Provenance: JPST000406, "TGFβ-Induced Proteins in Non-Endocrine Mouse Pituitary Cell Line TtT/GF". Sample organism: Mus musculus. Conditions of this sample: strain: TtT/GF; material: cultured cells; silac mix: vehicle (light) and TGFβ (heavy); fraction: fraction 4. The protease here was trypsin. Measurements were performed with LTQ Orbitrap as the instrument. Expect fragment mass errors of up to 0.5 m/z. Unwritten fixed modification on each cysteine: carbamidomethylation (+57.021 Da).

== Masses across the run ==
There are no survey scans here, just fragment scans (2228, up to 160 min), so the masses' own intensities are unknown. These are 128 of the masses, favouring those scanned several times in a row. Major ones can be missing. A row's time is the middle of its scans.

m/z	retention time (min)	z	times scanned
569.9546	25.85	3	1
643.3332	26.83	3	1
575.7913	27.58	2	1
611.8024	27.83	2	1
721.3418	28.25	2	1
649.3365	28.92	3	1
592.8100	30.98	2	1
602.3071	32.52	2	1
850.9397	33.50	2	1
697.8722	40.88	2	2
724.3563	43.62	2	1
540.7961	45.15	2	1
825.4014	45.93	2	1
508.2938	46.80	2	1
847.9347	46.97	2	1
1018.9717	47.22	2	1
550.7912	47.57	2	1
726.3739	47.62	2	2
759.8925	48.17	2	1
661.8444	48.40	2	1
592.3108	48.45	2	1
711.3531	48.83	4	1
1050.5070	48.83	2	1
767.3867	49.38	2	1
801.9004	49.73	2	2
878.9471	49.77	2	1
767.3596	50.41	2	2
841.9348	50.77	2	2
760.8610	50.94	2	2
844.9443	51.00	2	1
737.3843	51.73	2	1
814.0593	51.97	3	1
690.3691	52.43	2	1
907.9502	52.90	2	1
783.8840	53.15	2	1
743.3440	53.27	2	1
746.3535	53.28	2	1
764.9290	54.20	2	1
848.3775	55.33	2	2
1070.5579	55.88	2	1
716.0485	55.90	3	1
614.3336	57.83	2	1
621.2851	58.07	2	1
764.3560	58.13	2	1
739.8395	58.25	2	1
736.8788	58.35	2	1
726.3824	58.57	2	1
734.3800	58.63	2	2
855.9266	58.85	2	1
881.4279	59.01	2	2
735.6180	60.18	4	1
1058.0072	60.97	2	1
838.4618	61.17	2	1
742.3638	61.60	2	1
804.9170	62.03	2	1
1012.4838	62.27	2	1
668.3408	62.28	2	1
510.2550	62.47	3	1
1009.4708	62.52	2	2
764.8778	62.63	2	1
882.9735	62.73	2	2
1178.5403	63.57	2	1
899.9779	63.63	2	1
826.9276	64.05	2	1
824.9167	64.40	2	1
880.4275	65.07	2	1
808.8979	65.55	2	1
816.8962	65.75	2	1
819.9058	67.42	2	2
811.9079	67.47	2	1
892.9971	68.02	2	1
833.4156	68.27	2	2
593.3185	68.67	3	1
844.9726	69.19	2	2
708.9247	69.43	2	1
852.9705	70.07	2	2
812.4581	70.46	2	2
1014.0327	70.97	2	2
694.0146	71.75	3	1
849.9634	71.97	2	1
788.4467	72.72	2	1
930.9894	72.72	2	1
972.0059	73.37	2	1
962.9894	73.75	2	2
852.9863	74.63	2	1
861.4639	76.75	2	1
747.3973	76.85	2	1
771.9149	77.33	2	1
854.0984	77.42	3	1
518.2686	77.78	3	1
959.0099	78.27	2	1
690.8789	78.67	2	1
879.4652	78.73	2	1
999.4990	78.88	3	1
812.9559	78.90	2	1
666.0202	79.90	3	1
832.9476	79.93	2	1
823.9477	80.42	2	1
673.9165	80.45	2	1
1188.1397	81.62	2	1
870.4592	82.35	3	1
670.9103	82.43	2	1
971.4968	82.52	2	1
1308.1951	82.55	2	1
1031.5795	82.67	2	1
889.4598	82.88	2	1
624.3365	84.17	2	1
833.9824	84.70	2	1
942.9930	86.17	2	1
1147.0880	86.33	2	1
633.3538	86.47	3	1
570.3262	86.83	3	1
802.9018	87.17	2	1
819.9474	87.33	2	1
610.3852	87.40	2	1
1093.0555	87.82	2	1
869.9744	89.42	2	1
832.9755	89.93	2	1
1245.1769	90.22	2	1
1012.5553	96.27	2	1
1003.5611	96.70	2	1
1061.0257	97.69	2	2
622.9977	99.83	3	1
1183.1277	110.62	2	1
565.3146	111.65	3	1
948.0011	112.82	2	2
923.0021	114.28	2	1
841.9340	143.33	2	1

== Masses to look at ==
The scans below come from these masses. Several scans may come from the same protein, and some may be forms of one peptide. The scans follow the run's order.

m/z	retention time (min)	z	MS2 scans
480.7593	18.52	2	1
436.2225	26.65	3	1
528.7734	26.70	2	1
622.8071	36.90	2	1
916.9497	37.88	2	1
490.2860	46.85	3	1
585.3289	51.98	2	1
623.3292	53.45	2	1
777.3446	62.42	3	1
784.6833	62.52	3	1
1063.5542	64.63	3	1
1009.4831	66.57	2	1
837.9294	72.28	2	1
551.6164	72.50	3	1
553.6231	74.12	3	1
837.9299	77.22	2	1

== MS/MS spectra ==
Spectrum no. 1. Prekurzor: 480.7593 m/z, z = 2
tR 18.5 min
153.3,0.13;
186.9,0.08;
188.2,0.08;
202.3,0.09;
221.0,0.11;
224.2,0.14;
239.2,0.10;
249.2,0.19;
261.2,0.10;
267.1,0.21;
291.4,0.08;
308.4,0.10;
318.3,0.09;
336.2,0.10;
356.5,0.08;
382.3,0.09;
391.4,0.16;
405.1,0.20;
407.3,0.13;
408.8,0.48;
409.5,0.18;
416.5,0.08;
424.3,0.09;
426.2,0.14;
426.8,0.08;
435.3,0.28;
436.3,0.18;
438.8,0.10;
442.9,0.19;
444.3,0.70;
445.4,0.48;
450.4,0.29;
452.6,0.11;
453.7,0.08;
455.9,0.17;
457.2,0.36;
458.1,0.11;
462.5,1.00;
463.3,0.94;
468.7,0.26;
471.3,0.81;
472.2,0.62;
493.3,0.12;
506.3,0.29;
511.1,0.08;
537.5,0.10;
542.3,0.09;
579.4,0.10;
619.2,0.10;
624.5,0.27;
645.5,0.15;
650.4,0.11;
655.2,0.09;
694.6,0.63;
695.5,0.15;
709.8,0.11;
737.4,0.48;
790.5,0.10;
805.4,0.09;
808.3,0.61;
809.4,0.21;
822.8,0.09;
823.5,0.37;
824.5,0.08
Candidate: HEDELLAK(+6)
Match confidence: 99%
Protein: Myosin-9 (Myh9, Q8VDD5)
Ions assigned:
- precursor-18(2+), 471.3
- y6, 694.6
- b7, 808.3
- b6, 737.4
- y7, 823.5
- y4, 450.4
- b2, 267.1
- b7 isotope, 809.4
- b2-18, 249.2
- y6 isotope, 695.5
- y2, 224.2
- y1, 153.3
- b4-18, 493.3
- a2, 239.2
- y5, 579.4
- b7-18, 790.5
- b3, 382.3
- b4, 511.1
- y7 isotope, 824.5

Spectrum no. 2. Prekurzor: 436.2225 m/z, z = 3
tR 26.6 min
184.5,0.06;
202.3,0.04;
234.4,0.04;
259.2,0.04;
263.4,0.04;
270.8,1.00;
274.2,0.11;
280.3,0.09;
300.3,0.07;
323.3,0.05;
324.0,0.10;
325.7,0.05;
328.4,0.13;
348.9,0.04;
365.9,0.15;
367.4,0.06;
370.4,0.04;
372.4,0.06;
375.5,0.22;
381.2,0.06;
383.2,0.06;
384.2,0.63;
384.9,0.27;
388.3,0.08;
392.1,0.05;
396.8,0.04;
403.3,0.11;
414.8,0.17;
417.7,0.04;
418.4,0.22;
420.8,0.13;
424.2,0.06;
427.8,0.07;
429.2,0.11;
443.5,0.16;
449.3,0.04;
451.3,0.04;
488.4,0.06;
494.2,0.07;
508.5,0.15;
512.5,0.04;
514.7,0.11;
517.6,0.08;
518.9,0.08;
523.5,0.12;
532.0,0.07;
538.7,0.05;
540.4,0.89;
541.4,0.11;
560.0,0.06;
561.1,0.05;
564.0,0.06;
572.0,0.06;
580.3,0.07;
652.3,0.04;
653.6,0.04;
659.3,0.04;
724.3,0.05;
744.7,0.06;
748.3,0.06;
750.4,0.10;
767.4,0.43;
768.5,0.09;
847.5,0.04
Candidate: CLK(+6)DEDPYVR(+6)
Match confidence: 99%
Protein: AP-2 complex subunit beta (Ap2b1, Q9DBG3) (or a close relative)
Ions assigned:
- y4(2+), 270.8
- y4, 540.4
- b6(2+), 384.2
- b6, 767.4
- b6-18(2+), 375.5
- y3, 443.5
- y8-18(2+), 508.5
- y5(2+), 328.4
- b4 or y4-17, 523.5
- y4 isotope, 541.4
- b8(2+), 514.7
- b2, 274.2
- b6-17, 750.4
- b6 isotope, 768.5
- y2, 280.3
- b9(2+), 564.0
- b5, 652.3

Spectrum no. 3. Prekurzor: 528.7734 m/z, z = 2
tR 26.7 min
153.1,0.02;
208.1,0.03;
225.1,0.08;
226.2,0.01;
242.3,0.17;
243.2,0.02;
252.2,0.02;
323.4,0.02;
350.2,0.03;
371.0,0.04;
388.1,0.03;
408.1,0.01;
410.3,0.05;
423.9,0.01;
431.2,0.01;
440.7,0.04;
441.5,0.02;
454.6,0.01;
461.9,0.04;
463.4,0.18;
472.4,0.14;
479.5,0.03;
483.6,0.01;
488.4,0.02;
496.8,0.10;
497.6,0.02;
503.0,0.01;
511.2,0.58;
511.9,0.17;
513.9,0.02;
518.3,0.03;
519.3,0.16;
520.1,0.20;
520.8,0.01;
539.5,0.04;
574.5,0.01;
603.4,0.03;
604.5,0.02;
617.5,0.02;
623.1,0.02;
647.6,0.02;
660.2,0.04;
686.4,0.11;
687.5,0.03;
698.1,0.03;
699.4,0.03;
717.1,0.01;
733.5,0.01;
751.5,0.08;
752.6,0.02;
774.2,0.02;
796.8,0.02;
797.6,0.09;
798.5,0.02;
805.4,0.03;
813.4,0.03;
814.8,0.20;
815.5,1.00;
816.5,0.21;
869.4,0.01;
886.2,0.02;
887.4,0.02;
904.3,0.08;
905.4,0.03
Candidate: LQEM(ox)ESAVK(+6)
Match confidence: 99%
Protein: Myosin-9 (Myh9, Q8VDD5)
Ions assigned:
- y7, 815.5
- y7 isotope, 816.5
- precursor-18(2+), 520.1
- y8-18(2+), 463.4
- b2, 242.3
- y8(2+), 472.4
- y6, 686.4
- b2-17, 225.1
- b8, 904.3
- y4, 410.3
- y5, 539.5
- y6 isotope, 687.5
- b8 isotope, 905.4
- b4, 518.3
- b7, 805.4
- y2, 252.2

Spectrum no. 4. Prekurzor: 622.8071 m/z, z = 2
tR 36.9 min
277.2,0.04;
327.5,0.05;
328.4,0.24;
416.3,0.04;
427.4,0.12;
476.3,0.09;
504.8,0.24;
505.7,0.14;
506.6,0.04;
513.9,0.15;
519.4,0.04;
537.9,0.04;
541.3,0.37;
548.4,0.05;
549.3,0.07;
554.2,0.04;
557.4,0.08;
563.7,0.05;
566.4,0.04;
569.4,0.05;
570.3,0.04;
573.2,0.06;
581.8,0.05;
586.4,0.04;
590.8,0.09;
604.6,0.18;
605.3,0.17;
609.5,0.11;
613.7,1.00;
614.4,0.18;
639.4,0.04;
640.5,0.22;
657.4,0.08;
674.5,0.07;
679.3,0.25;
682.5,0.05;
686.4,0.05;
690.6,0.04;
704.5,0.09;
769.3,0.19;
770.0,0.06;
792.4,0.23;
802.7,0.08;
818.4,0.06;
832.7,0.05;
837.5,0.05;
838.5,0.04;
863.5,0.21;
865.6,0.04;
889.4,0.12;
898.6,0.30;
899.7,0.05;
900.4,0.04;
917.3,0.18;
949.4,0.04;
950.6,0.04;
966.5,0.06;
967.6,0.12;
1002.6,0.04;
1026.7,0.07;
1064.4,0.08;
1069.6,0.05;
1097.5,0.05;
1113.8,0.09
Candidate: MSQEEVNVFR(+6)
Match confidence: 99%
Protein: Probable ATP-dependent RNA helicase DDX46 (Ddx46, Q569Z5)
Ions assigned:
- precursor-18(2+), 613.7
- y4, 541.3
- y7, 898.6
- y2, 328.4
- y5, 640.5
- b8, 917.3
- y8(2+), 513.9
- y3, 427.4
- y9, 1113.8
- b4, 476.3
- b6, 704.5
- y9(2+), 557.4
- y8, 1026.7
- b7, 818.4
- b6-18, 686.4
- y7 isotope, 899.7

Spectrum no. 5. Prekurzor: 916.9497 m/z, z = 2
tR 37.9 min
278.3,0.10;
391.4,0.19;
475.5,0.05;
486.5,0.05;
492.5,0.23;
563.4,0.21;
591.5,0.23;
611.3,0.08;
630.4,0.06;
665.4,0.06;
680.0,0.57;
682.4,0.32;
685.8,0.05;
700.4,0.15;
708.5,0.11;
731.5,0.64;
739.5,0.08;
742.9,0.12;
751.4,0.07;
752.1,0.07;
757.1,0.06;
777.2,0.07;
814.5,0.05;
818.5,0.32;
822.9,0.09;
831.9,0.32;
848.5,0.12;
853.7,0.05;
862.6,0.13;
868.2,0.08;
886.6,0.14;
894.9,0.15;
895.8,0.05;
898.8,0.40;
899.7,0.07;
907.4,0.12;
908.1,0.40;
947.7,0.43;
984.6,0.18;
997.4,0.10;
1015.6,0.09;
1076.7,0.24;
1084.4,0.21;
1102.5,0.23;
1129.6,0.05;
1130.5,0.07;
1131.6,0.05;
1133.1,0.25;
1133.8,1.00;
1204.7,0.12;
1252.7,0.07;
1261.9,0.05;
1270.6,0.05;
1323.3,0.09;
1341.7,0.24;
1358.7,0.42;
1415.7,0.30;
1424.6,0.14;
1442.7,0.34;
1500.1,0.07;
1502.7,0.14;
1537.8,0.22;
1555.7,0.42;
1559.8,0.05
Candidate: GLCSGPGAGEESPAATLPR(+6)
Match confidence: 99%
Protein: Membrane-associated progesterone receptor component 2 (Pgrmc2, Q80UU9)
Ions assigned:
- y11, 1133.8
- y7, 731.5
- y14(2+), 680.0
- y9, 947.7
- y14, 1358.7
- b17, 1555.7
- precursor-18(2+), 908.1
- b16, 1442.7
- y17(2+), 831.9
- b8-18, 682.4
- y8, 818.5
- y15, 1415.7
- y10, 1076.7
- b15 or y14-17, 1341.7
- y4, 492.5
- b12, 1102.5
- b17-18, 1537.8
- y5, 563.4
- b12-18, 1084.4
- y3, 391.4
- b8, 700.4
- y16, 1502.7
- b16-18, 1424.6
- y12, 1204.7
- y16-18(2+), 742.9
- y15(2+), 708.5
- b11-18, 997.4
- y2, 278.3
- b11, 1015.6
- b7-18, 611.3
- y16(2+), 752.1
- b14-18, 1252.7
- b14, 1270.6

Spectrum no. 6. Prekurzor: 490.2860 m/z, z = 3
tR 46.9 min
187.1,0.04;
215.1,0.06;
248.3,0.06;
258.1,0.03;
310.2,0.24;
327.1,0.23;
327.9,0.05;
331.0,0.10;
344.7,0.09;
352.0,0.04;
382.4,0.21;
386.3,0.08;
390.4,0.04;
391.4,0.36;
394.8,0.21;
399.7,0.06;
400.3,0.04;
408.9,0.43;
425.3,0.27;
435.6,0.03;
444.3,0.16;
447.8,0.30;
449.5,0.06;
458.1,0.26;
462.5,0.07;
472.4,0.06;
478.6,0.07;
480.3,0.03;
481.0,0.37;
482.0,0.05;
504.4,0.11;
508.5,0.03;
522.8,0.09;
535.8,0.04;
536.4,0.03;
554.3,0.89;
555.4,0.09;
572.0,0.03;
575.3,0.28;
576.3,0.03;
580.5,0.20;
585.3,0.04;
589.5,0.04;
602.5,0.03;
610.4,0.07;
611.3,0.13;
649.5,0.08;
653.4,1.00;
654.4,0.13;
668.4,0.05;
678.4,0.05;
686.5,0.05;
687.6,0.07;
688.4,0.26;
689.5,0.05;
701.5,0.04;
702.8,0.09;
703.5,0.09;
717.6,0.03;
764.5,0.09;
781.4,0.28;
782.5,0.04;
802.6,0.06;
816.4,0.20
Candidate: LK(+6)DVLLQVEDER(+6)
Match confidence: 99%
Protein: Myosin-9 (Myh9, Q8VDD5)
Ions assigned:
- y5, 653.4
- y4, 554.3
- b7(2+), 408.9
- y6(2+), 391.4
- y7(2+), 447.8
- y6, 781.4
- b5, 575.3
- y3, 425.3
- b6, 688.4
- y2, 310.2
- y6-18(2+), 382.4
- b7, 816.4
- b10(2+), 580.5
- b4-18, 444.3
- y10(2+), 611.3
- y5 isotope, 654.4
- y8(2+), 504.4
- b9(2+), 522.8
- y4 isotope, 555.4
- b6(2+), 344.7
- b2, 248.3
- y11(2+), 678.4
- b6 isotope, 689.5
- y6 isotope, 782.5
- b5 isotope, 576.3

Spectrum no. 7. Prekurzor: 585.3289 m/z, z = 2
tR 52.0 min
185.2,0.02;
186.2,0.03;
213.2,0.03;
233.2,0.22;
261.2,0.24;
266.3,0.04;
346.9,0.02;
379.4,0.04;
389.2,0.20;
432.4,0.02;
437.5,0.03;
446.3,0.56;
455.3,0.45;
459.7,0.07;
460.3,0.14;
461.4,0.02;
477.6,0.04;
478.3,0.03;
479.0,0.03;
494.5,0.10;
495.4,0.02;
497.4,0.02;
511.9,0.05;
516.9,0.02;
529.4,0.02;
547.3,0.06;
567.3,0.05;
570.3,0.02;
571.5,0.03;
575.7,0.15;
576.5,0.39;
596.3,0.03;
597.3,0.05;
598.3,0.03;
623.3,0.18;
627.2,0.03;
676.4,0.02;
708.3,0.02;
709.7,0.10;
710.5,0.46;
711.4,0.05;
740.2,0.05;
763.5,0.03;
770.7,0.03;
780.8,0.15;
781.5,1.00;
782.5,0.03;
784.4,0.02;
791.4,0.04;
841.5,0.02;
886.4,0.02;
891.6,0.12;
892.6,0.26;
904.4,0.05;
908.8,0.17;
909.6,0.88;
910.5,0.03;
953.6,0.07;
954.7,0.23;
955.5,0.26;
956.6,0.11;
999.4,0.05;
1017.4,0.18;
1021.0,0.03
Candidate: FLQASEDLLK(+6)
Match confidence: 99%
Protein: Nucleoside diphosphate kinase (Nme1nme2, E9PZF0)
Ions assigned:
- y7, 781.5
- y8, 909.6
- y8-18(2+), 446.3
- y6, 710.5
- y8(2+), 455.3
- precursor-18(2+), 576.5
- y8-17, 892.6
- b2, 261.2
- a2, 233.2
- b3, 389.2
- y5, 623.3
- b9, 1017.4
- b4, 460.3
- y4, 494.5
- b5, 547.3
- y9(2+), 511.9
- y6 isotope, 711.4
- b8, 904.4
- y3, 379.4
- y2, 266.3
- b7, 791.4
- y7 isotope, 782.5
- y8 isotope, 910.5
- y4 isotope, 495.4
- b8-18, 886.4
- b4 isotope, 461.4
- b6, 676.4

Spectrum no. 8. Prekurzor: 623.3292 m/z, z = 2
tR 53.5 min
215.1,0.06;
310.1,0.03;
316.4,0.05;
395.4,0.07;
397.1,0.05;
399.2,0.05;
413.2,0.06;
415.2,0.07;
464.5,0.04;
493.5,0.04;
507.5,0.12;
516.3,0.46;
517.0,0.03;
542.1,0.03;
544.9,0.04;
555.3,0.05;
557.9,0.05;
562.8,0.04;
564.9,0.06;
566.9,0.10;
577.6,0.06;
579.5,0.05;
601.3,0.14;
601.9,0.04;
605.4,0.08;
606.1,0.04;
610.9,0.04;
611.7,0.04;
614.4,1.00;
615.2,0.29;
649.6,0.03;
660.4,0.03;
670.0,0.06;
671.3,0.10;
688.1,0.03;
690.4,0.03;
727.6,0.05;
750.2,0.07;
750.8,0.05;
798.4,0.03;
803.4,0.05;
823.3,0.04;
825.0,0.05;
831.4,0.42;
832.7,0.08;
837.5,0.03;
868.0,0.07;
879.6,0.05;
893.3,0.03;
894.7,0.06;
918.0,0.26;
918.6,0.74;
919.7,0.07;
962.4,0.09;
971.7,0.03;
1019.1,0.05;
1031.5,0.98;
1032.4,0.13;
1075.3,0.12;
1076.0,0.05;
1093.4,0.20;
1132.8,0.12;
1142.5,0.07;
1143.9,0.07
Candidate: LTLSCEEFIK(+6)
Match confidence: 99%
Protein: Persulfide dioxygenase ETHE1, mitochondrial (Ethe1, Q9DCM0)
Ions assigned:
- precursor-18(2+), 614.4
- y8, 1031.5
- y7, 918.6
- y8(2+), 516.3
- y6, 831.4
- b9, 1093.4
- y8 isotope, 1032.4
- y8-18(2+), 507.5
- y9, 1132.8
- y9(2+), 566.9
- y5, 671.3
- b8-18, 962.4
- y7 isotope, 919.7
- b4, 415.2
- b2, 215.1
- y3, 413.2
- b4-18, 397.1
- b3-18, 310.1

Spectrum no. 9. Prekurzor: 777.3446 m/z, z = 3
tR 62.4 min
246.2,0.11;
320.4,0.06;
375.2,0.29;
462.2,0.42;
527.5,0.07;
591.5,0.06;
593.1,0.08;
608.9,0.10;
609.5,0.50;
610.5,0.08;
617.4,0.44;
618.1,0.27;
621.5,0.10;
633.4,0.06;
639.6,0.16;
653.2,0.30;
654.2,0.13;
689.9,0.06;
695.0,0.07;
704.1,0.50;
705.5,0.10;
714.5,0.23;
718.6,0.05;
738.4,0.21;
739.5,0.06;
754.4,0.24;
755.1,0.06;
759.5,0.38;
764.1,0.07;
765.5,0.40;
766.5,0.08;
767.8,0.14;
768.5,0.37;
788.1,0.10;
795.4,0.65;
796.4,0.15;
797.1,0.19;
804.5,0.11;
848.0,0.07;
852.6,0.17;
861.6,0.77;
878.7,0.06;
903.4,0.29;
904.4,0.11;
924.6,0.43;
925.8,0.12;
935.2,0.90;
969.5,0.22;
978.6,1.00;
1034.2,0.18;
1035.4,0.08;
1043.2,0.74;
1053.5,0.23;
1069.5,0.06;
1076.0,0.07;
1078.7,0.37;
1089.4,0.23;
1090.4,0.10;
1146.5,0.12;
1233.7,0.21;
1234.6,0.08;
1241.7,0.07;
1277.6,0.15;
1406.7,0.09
Candidate: AFVHWYVGEGMEEGEFSEAR
Match confidence: 99%
Protein: Tubulin alpha-1A chain (Tuba1a, P68369) (or a close relative)
Ions assigned:
- b17(2+), 978.6
- b16(2+), 935.2
- b15(2+), 861.6
- b18(2+), 1043.2
- y7, 795.4
- y5, 609.5
- b12(2+), 704.1
- y8, 924.6
- y4, 462.2
- b13-18(2+), 759.5
- b13(2+), 768.5
- b19(2+), 1078.7
- b7, 903.4
- y3, 375.2
- y9, 1053.5
- y13(2+), 714.5
- b17-18(2+), 969.5
- y6, 738.4
- b14(2+), 797.1
- b18-18(2+), 1034.2
- b15-18(2+), 852.6
- b11(2+), 639.6
- b11, 1277.6
- y7 isotope, 796.4
- b10, 1146.5
- y2, 246.2
- b7 isotope, 904.4
- b6, 804.5
- y11(2+), 621.5
- b14-18(2+), 788.1
- y13-18(2+), 705.5
- b12, 1406.7
- y5 isotope, 610.5
- y10(2+), 593.1
- y9(2+), 527.5
- b12-18(2+), 695.0
- y14(2+), 764.1
- y11, 1241.7
- b19-18(2+), 1069.5
- y14-18(2+), 755.1
- y6 isotope, 739.5

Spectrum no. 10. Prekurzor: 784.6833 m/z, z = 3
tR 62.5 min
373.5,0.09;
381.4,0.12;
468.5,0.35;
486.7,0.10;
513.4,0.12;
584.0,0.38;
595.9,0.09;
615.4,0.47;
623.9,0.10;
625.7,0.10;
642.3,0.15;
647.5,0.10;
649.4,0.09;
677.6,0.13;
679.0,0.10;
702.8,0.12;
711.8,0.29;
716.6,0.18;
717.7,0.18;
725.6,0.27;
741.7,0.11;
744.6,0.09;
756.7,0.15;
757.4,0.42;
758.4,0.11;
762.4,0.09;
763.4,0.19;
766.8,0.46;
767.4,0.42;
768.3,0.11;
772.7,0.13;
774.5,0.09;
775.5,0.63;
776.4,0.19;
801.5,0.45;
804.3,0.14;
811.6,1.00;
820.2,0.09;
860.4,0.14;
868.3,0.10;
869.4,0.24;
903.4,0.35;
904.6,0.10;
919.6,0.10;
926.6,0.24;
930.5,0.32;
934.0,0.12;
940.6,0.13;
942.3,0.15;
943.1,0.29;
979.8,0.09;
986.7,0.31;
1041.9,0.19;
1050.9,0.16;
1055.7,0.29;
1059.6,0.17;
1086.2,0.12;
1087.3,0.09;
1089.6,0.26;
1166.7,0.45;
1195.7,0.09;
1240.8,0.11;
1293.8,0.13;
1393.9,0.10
Candidate: AFVHWYVGEGM(ox)EEGEFSEAR(+6)
Match confidence: 95%
Protein: Tubulin alpha-1A chain (Tuba1a, P68369) (or a close relative)
Ions assigned:
- y5, 615.4
- y7, 801.5
- b13-18(2+), 767.4
- y4, 468.5
- b7, 903.4
- y8, 930.5
- b17(2+), 986.7
- b16(2+), 943.1
- y13(2+), 725.6
- b9, 1089.6
- b15(2+), 869.4
- y9, 1059.6
- b11, 1293.8
- y16-18(2+), 940.6
- b16-18(2+), 934.0
- y3, 381.4
- b11(2+), 647.5
- b7 isotope, 904.6
- y6, 744.6

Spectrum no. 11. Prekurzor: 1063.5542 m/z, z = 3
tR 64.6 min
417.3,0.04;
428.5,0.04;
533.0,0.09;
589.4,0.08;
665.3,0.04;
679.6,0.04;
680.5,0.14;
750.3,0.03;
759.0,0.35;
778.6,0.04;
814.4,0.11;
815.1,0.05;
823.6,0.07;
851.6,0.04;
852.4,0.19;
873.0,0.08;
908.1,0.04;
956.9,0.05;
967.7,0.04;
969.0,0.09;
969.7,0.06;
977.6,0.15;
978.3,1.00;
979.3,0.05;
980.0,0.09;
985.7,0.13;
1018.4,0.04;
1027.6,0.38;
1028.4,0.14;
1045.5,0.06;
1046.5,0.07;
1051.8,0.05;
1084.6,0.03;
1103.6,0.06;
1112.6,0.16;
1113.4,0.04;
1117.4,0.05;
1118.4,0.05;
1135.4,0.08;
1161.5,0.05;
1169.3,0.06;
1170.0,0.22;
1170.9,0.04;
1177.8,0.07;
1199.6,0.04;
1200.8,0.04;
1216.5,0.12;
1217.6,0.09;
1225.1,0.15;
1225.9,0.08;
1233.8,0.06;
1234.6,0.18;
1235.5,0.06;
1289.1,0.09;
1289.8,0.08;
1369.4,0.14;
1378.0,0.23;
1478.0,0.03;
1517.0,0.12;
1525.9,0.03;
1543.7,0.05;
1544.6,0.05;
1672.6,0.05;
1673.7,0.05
Candidate: YASICQQNGIVPIVEPEILPDGDHDLK(+6)R(+6)
Match confidence: 99%
Protein: Fructose-bisphosphate aldolase A (Aldoa, P05064) (or a close relative)
Ions assigned:
- y17(2+), 978.3
- y18(2+), 1027.6
- y13(2+), 759.0
- y24(2+), 1378.0
- y21(2+), 1170.0
- y7, 852.4
- b11, 1234.6
- y20(2+), 1112.6
- y22-18(2+) or y22-17(2+), 1225.1
- y5, 680.5
- y26(3+), 985.7
- b11-18, 1216.5
- y13, 1517.0
- y14-18(2+), 814.4
- y17-18(2+), 969.0
- y23-18(2+) or y23-17(2+), 1289.1
- y9(2+), 533.0
- y15(2+), 873.0
- b10, 1135.4
- y10(2+), 589.4
- y10, 1177.8
- y14(2+), 823.6
- b21(2+), 1169.3
- b11 isotope, 1235.5
- y22(2+), 1233.8
- b14, 1543.7
- b14 isotope, 1544.6
- y3, 428.5
- y8, 967.7
- y26(2+), 1478.0
- b14-18, 1525.9

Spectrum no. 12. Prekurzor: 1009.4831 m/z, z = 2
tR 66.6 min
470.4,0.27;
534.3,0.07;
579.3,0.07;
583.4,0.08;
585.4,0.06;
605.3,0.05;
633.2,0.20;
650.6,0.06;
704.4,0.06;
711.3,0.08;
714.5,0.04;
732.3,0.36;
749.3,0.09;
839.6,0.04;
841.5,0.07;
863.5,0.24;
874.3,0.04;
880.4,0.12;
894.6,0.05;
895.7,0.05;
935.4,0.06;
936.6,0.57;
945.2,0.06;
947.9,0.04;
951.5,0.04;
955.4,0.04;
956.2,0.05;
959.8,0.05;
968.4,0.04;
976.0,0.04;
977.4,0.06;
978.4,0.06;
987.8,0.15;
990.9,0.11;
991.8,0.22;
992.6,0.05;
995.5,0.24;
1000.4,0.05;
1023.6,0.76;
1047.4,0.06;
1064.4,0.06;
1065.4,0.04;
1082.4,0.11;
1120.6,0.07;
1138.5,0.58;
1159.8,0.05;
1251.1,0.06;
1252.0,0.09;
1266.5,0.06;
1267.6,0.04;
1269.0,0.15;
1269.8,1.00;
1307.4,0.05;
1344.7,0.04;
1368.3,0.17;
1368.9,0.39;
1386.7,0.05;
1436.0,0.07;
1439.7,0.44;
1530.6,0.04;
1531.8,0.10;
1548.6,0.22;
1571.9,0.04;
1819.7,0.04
Candidate: FFGNLAVMDSPQQICER(+6)
Match confidence: 99%
Protein: 26S proteasome non-ATPase regulatory subunit 5 (Psmd5, Q8BJY1)
Ions assigned:
- y10, 1269.8
- y8, 1023.6
- y9, 1138.5
- y7, 936.6
- y12, 1439.7
- y11, 1368.9
- b7-17, 732.3
- y3, 470.4
- b9, 995.5
- b8-17, 863.5
- b14, 1548.6
- b6-17, 633.2
- b8, 880.4
- b10, 1082.4
- b14-17, 1531.8
- b7, 749.3
- y4, 583.4
- y5, 711.3
- b5, 579.3
- y9-18, 1120.6
- b10-18, 1064.4
- b9-17, 978.4
- b9-18, 977.4
- b6, 650.6
- y6, 839.6

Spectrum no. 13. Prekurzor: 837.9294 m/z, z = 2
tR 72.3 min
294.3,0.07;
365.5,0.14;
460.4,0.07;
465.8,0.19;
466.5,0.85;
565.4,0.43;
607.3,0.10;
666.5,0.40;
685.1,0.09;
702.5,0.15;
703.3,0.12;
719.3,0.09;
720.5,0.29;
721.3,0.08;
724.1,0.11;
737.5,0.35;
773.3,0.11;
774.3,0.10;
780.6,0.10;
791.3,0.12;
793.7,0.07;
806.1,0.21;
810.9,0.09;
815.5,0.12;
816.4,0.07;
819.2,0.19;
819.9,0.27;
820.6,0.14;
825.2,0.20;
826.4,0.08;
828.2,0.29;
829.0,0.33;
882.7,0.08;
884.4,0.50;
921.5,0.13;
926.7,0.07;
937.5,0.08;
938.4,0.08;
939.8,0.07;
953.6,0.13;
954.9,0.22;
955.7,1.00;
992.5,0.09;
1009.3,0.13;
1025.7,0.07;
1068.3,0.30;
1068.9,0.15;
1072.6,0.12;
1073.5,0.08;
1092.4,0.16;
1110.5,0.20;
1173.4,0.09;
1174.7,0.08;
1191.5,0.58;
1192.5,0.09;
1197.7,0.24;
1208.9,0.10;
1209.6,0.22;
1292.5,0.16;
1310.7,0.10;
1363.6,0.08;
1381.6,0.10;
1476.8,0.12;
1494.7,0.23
Candidate: FSNEEIAM(ox)ATVTALR(+6)
Match confidence: 99%
Protein: Fructose-bisphosphate aldolase A (Aldoa, P05064)
Ions assigned:
- y9, 955.7
- y4, 466.5
- b11-18, 1191.5
- y8, 884.4
- y5, 565.4
- y6, 666.5
- y7, 737.5
- precursor-18(2+), 829.0
- b6 or y7-17, 720.5
- y11, 1197.7
- b14, 1494.7
- b11, 1209.6
- b10, 1110.5
- b10-18, 1092.4
- b12-18, 1292.5
- b6-18, 702.5
- y3, 365.5
- b8-17, 921.5
- b9, 1009.3
- b7, 791.3
- b14-18, 1476.8
- b7-18, 773.3
- b5, 607.3
- b13, 1381.6
- b12, 1310.7
- b9-17, 992.5
- b8, 938.4
- b13-18, 1363.6
- y9-18, 937.5
- y2, 294.3
- b4-18, 460.4

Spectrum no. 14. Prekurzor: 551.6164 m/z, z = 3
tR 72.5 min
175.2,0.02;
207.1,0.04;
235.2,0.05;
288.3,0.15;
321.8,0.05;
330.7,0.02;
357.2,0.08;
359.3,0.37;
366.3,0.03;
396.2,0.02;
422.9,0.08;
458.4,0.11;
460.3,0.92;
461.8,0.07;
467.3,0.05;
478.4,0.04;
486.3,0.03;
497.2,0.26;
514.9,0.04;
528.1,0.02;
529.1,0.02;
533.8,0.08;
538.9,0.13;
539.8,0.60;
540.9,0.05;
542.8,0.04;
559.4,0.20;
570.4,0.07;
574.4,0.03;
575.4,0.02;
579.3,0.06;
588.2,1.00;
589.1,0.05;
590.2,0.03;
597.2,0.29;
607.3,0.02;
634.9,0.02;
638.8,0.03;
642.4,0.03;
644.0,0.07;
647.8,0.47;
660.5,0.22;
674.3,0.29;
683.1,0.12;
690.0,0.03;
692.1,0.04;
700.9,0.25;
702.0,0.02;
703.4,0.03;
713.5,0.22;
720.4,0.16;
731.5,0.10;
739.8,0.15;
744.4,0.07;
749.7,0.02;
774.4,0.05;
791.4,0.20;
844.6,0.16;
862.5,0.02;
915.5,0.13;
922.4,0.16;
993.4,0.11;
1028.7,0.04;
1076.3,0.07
Against scan 13, the neutral mass is about 22.02 Da lighter. The peaks in common include that scan's b5 and b7. Shifted by that mass: scan 13's y8 to 862.5.
Candidate: FSNEEIAMATVTALR
Match confidence: 99%
Protein: Fructose-bisphosphate aldolase A (Aldoa, P05064)
Ions assigned:
- y11(2+) or b11-18(2+), 588.2
- y4, 460.3
- b12(2+), 647.8
- y3, 359.3
- b11(2+), 597.2
- b13-18(2+), 674.3
- b9(2+), 497.2
- y13-18(2+), 700.9
- y7-18, 713.5
- y6, 660.5
- y5, 559.4
- b7, 791.4
- b6, 720.4
- b8, 922.4
- y2, 288.3
- b14(2+), 739.8
- y9-18, 915.5
- b10-18(2+), 538.9
- b9, 993.4
- y9-18(2+), 458.4
- y7, 731.5
- b8(2+), 461.8
- y9(2+), 467.3
- b2, 235.2
- b4, 478.4
- a2, 207.1
- b6-17, 703.4
- y7(2+), 366.3
- y8, 862.5
- y1, 175.2
- y6(2+), 330.7
- b5, 607.3
- b7(2+), 396.2

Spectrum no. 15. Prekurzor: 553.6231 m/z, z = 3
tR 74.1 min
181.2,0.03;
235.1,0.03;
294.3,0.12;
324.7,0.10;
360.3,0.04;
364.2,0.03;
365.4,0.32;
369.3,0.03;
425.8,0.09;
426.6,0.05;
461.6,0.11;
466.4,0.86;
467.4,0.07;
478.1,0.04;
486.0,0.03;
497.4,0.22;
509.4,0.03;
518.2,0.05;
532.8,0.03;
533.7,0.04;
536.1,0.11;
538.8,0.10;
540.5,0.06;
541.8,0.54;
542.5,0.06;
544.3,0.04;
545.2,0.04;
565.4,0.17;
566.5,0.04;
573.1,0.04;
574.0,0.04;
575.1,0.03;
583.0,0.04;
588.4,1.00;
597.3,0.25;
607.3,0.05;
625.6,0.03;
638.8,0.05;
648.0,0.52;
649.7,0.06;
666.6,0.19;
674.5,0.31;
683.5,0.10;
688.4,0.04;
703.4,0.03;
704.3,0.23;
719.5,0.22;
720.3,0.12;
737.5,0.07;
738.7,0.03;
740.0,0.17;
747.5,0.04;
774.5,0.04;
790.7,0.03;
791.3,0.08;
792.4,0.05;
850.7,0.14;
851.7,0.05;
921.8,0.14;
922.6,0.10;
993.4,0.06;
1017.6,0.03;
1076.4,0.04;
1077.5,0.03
Against scan 14, this peptide measures about 6.02 Da heavier. The peaks in common include that scan's b4, b5, b7, b9, b9(2+), b11(2+), b12(2+) and b14(2+). Moved by the same mass: that scan's y1 to 181.2, y2 to 294.3, y3 to 365.4, y4 to 466.4, y5 to 565.4.
Candidate: FSNEEIAMATVTALR(+6)
Match confidence: 99%
Protein: Fructose-bisphosphate aldolase A (Aldoa, P05064)
Ions assigned:
- b11-18(2+), 588.4
- y4, 466.4
- b12(2+), 648.0
- y3, 365.4
- b13-18(2+), 674.5
- b11(2+), 597.3
- b9(2+), 497.4
- y7-18, 719.5
- y6, 666.6
- b14(2+), 740.0
- y5, 565.4
- y2, 294.3
- y9-18(2+) or b8(2+), 461.6
- b10-18(2+), 538.8
- b13(2+), 683.5
- y8-18(2+), 425.8
- b7, 791.3
- y4 isotope, 467.4
- y7, 737.5
- b9, 993.4
- b5, 607.3
- b7 isotope, 792.4
- y5 isotope, 566.5
- b4, 478.1
- b6-17, 703.4
- y1, 181.2
- b2, 235.1
- y7 isotope, 738.7
- y7(2+), 369.3

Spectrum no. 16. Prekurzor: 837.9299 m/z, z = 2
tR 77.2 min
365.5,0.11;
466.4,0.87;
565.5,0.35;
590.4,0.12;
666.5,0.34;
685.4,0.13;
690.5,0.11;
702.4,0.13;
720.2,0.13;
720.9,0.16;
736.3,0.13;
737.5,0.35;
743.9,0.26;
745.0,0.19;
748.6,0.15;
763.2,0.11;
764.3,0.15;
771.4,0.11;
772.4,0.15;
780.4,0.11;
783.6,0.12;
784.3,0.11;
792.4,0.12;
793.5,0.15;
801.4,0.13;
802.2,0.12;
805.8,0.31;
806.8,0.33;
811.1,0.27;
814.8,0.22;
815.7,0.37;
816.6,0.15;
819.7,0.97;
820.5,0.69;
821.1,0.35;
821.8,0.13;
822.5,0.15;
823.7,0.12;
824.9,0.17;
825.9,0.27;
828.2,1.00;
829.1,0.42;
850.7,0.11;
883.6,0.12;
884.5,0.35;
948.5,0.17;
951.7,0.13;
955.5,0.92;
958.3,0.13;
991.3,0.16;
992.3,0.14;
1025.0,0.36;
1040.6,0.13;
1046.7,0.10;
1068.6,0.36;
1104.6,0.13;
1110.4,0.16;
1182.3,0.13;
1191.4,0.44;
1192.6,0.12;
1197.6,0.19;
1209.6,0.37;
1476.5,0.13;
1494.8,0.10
The same precursor as scan 13, but 5 min later. Recurring here: that scan's y3, y4, y5, y6, y7, y8, y9 and y11.
Candidate: FSNEEIAM(ox)ATVTALR(+6)
Match confidence: 99%
Protein: Fructose-bisphosphate aldolase A (Aldoa, P05064)
Ions assigned:
- y9, 955.5
- y4, 466.4
- b11, 1209.6
- y10, 1068.6
- y5, 565.5
- y8, 884.5
- y7, 737.5
- y6, 666.5
- y11, 1197.6
- b10, 1110.4
- y13(2+), 720.9
- b9-18, 991.3
- b6, 720.2
- b6-18, 702.4
- b5-17 or y11-18(2+), 590.4
- y3, 365.5
- b14, 1494.8

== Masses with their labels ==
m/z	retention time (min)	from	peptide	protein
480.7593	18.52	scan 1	HEDELLAK(+6)	Myh9
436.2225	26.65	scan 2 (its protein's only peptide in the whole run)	CLK(+6)DEDPYVR(+6)	Ap2b1 (or a close relative) (rests on one peptide)
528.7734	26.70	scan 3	LQEM(ox)ESAVK(+6)	Myh9
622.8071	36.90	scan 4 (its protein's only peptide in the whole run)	MSQEEVNVFR(+6)	Ddx46 (rests on one peptide)
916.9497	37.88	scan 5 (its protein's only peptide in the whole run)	GLCSGPGAGEESPAATLPR(+6)	Pgrmc2 (rests on one peptide)
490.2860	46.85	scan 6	LK(+6)DVLLQVEDER(+6)	Myh9
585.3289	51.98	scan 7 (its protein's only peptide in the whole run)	FLQASEDLLK(+6)	Nme1nme2 (rests on one peptide)
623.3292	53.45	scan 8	LTLSCEEFIK(+6)	Ethe1
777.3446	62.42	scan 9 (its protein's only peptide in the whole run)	AFVHWYVGEGMEEGEFSEAR	Tuba1a (or a close relative) (rests on one peptide)
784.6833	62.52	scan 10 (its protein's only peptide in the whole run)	AFVHWYVGEGM(ox)EEGEFSEAR(+6)	Tuba1a (or a close relative) (rests on one peptide)
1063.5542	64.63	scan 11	YASICQQNGIVPIVEPEILPDGDHDLK(+6)R(+6)	Aldoa (or a close relative)
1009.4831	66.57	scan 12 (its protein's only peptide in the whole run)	FFGNLAVMDSPQQICER(+6)	Psmd5 (rests on one peptide)
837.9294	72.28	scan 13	FSNEEIAM(ox)ATVTALR(+6)	Aldoa
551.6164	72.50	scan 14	FSNEEIAMATVTALR	Aldoa
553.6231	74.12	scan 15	FSNEEIAMATVTALR(+6)	Aldoa
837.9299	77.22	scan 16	FSNEEIAM(ox)ATVTALR(+6)	Aldoa

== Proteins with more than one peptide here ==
- Scans 1, 3 and 6: 3 peptides of Myosin-9 (Myh9, Q8VDD5). These scans cover residues 843-850, 1794-1802 and 1844-1855 of its 1960 residues.
- Scans 11, 13, 14, 15 and 16: 2 peptides of Fructose-bisphosphate aldolase A (Aldoa, P05064). These scans cover residues 174-201 and 244-258 of its 364 residues. 1 of the peptides could also come from a close relative.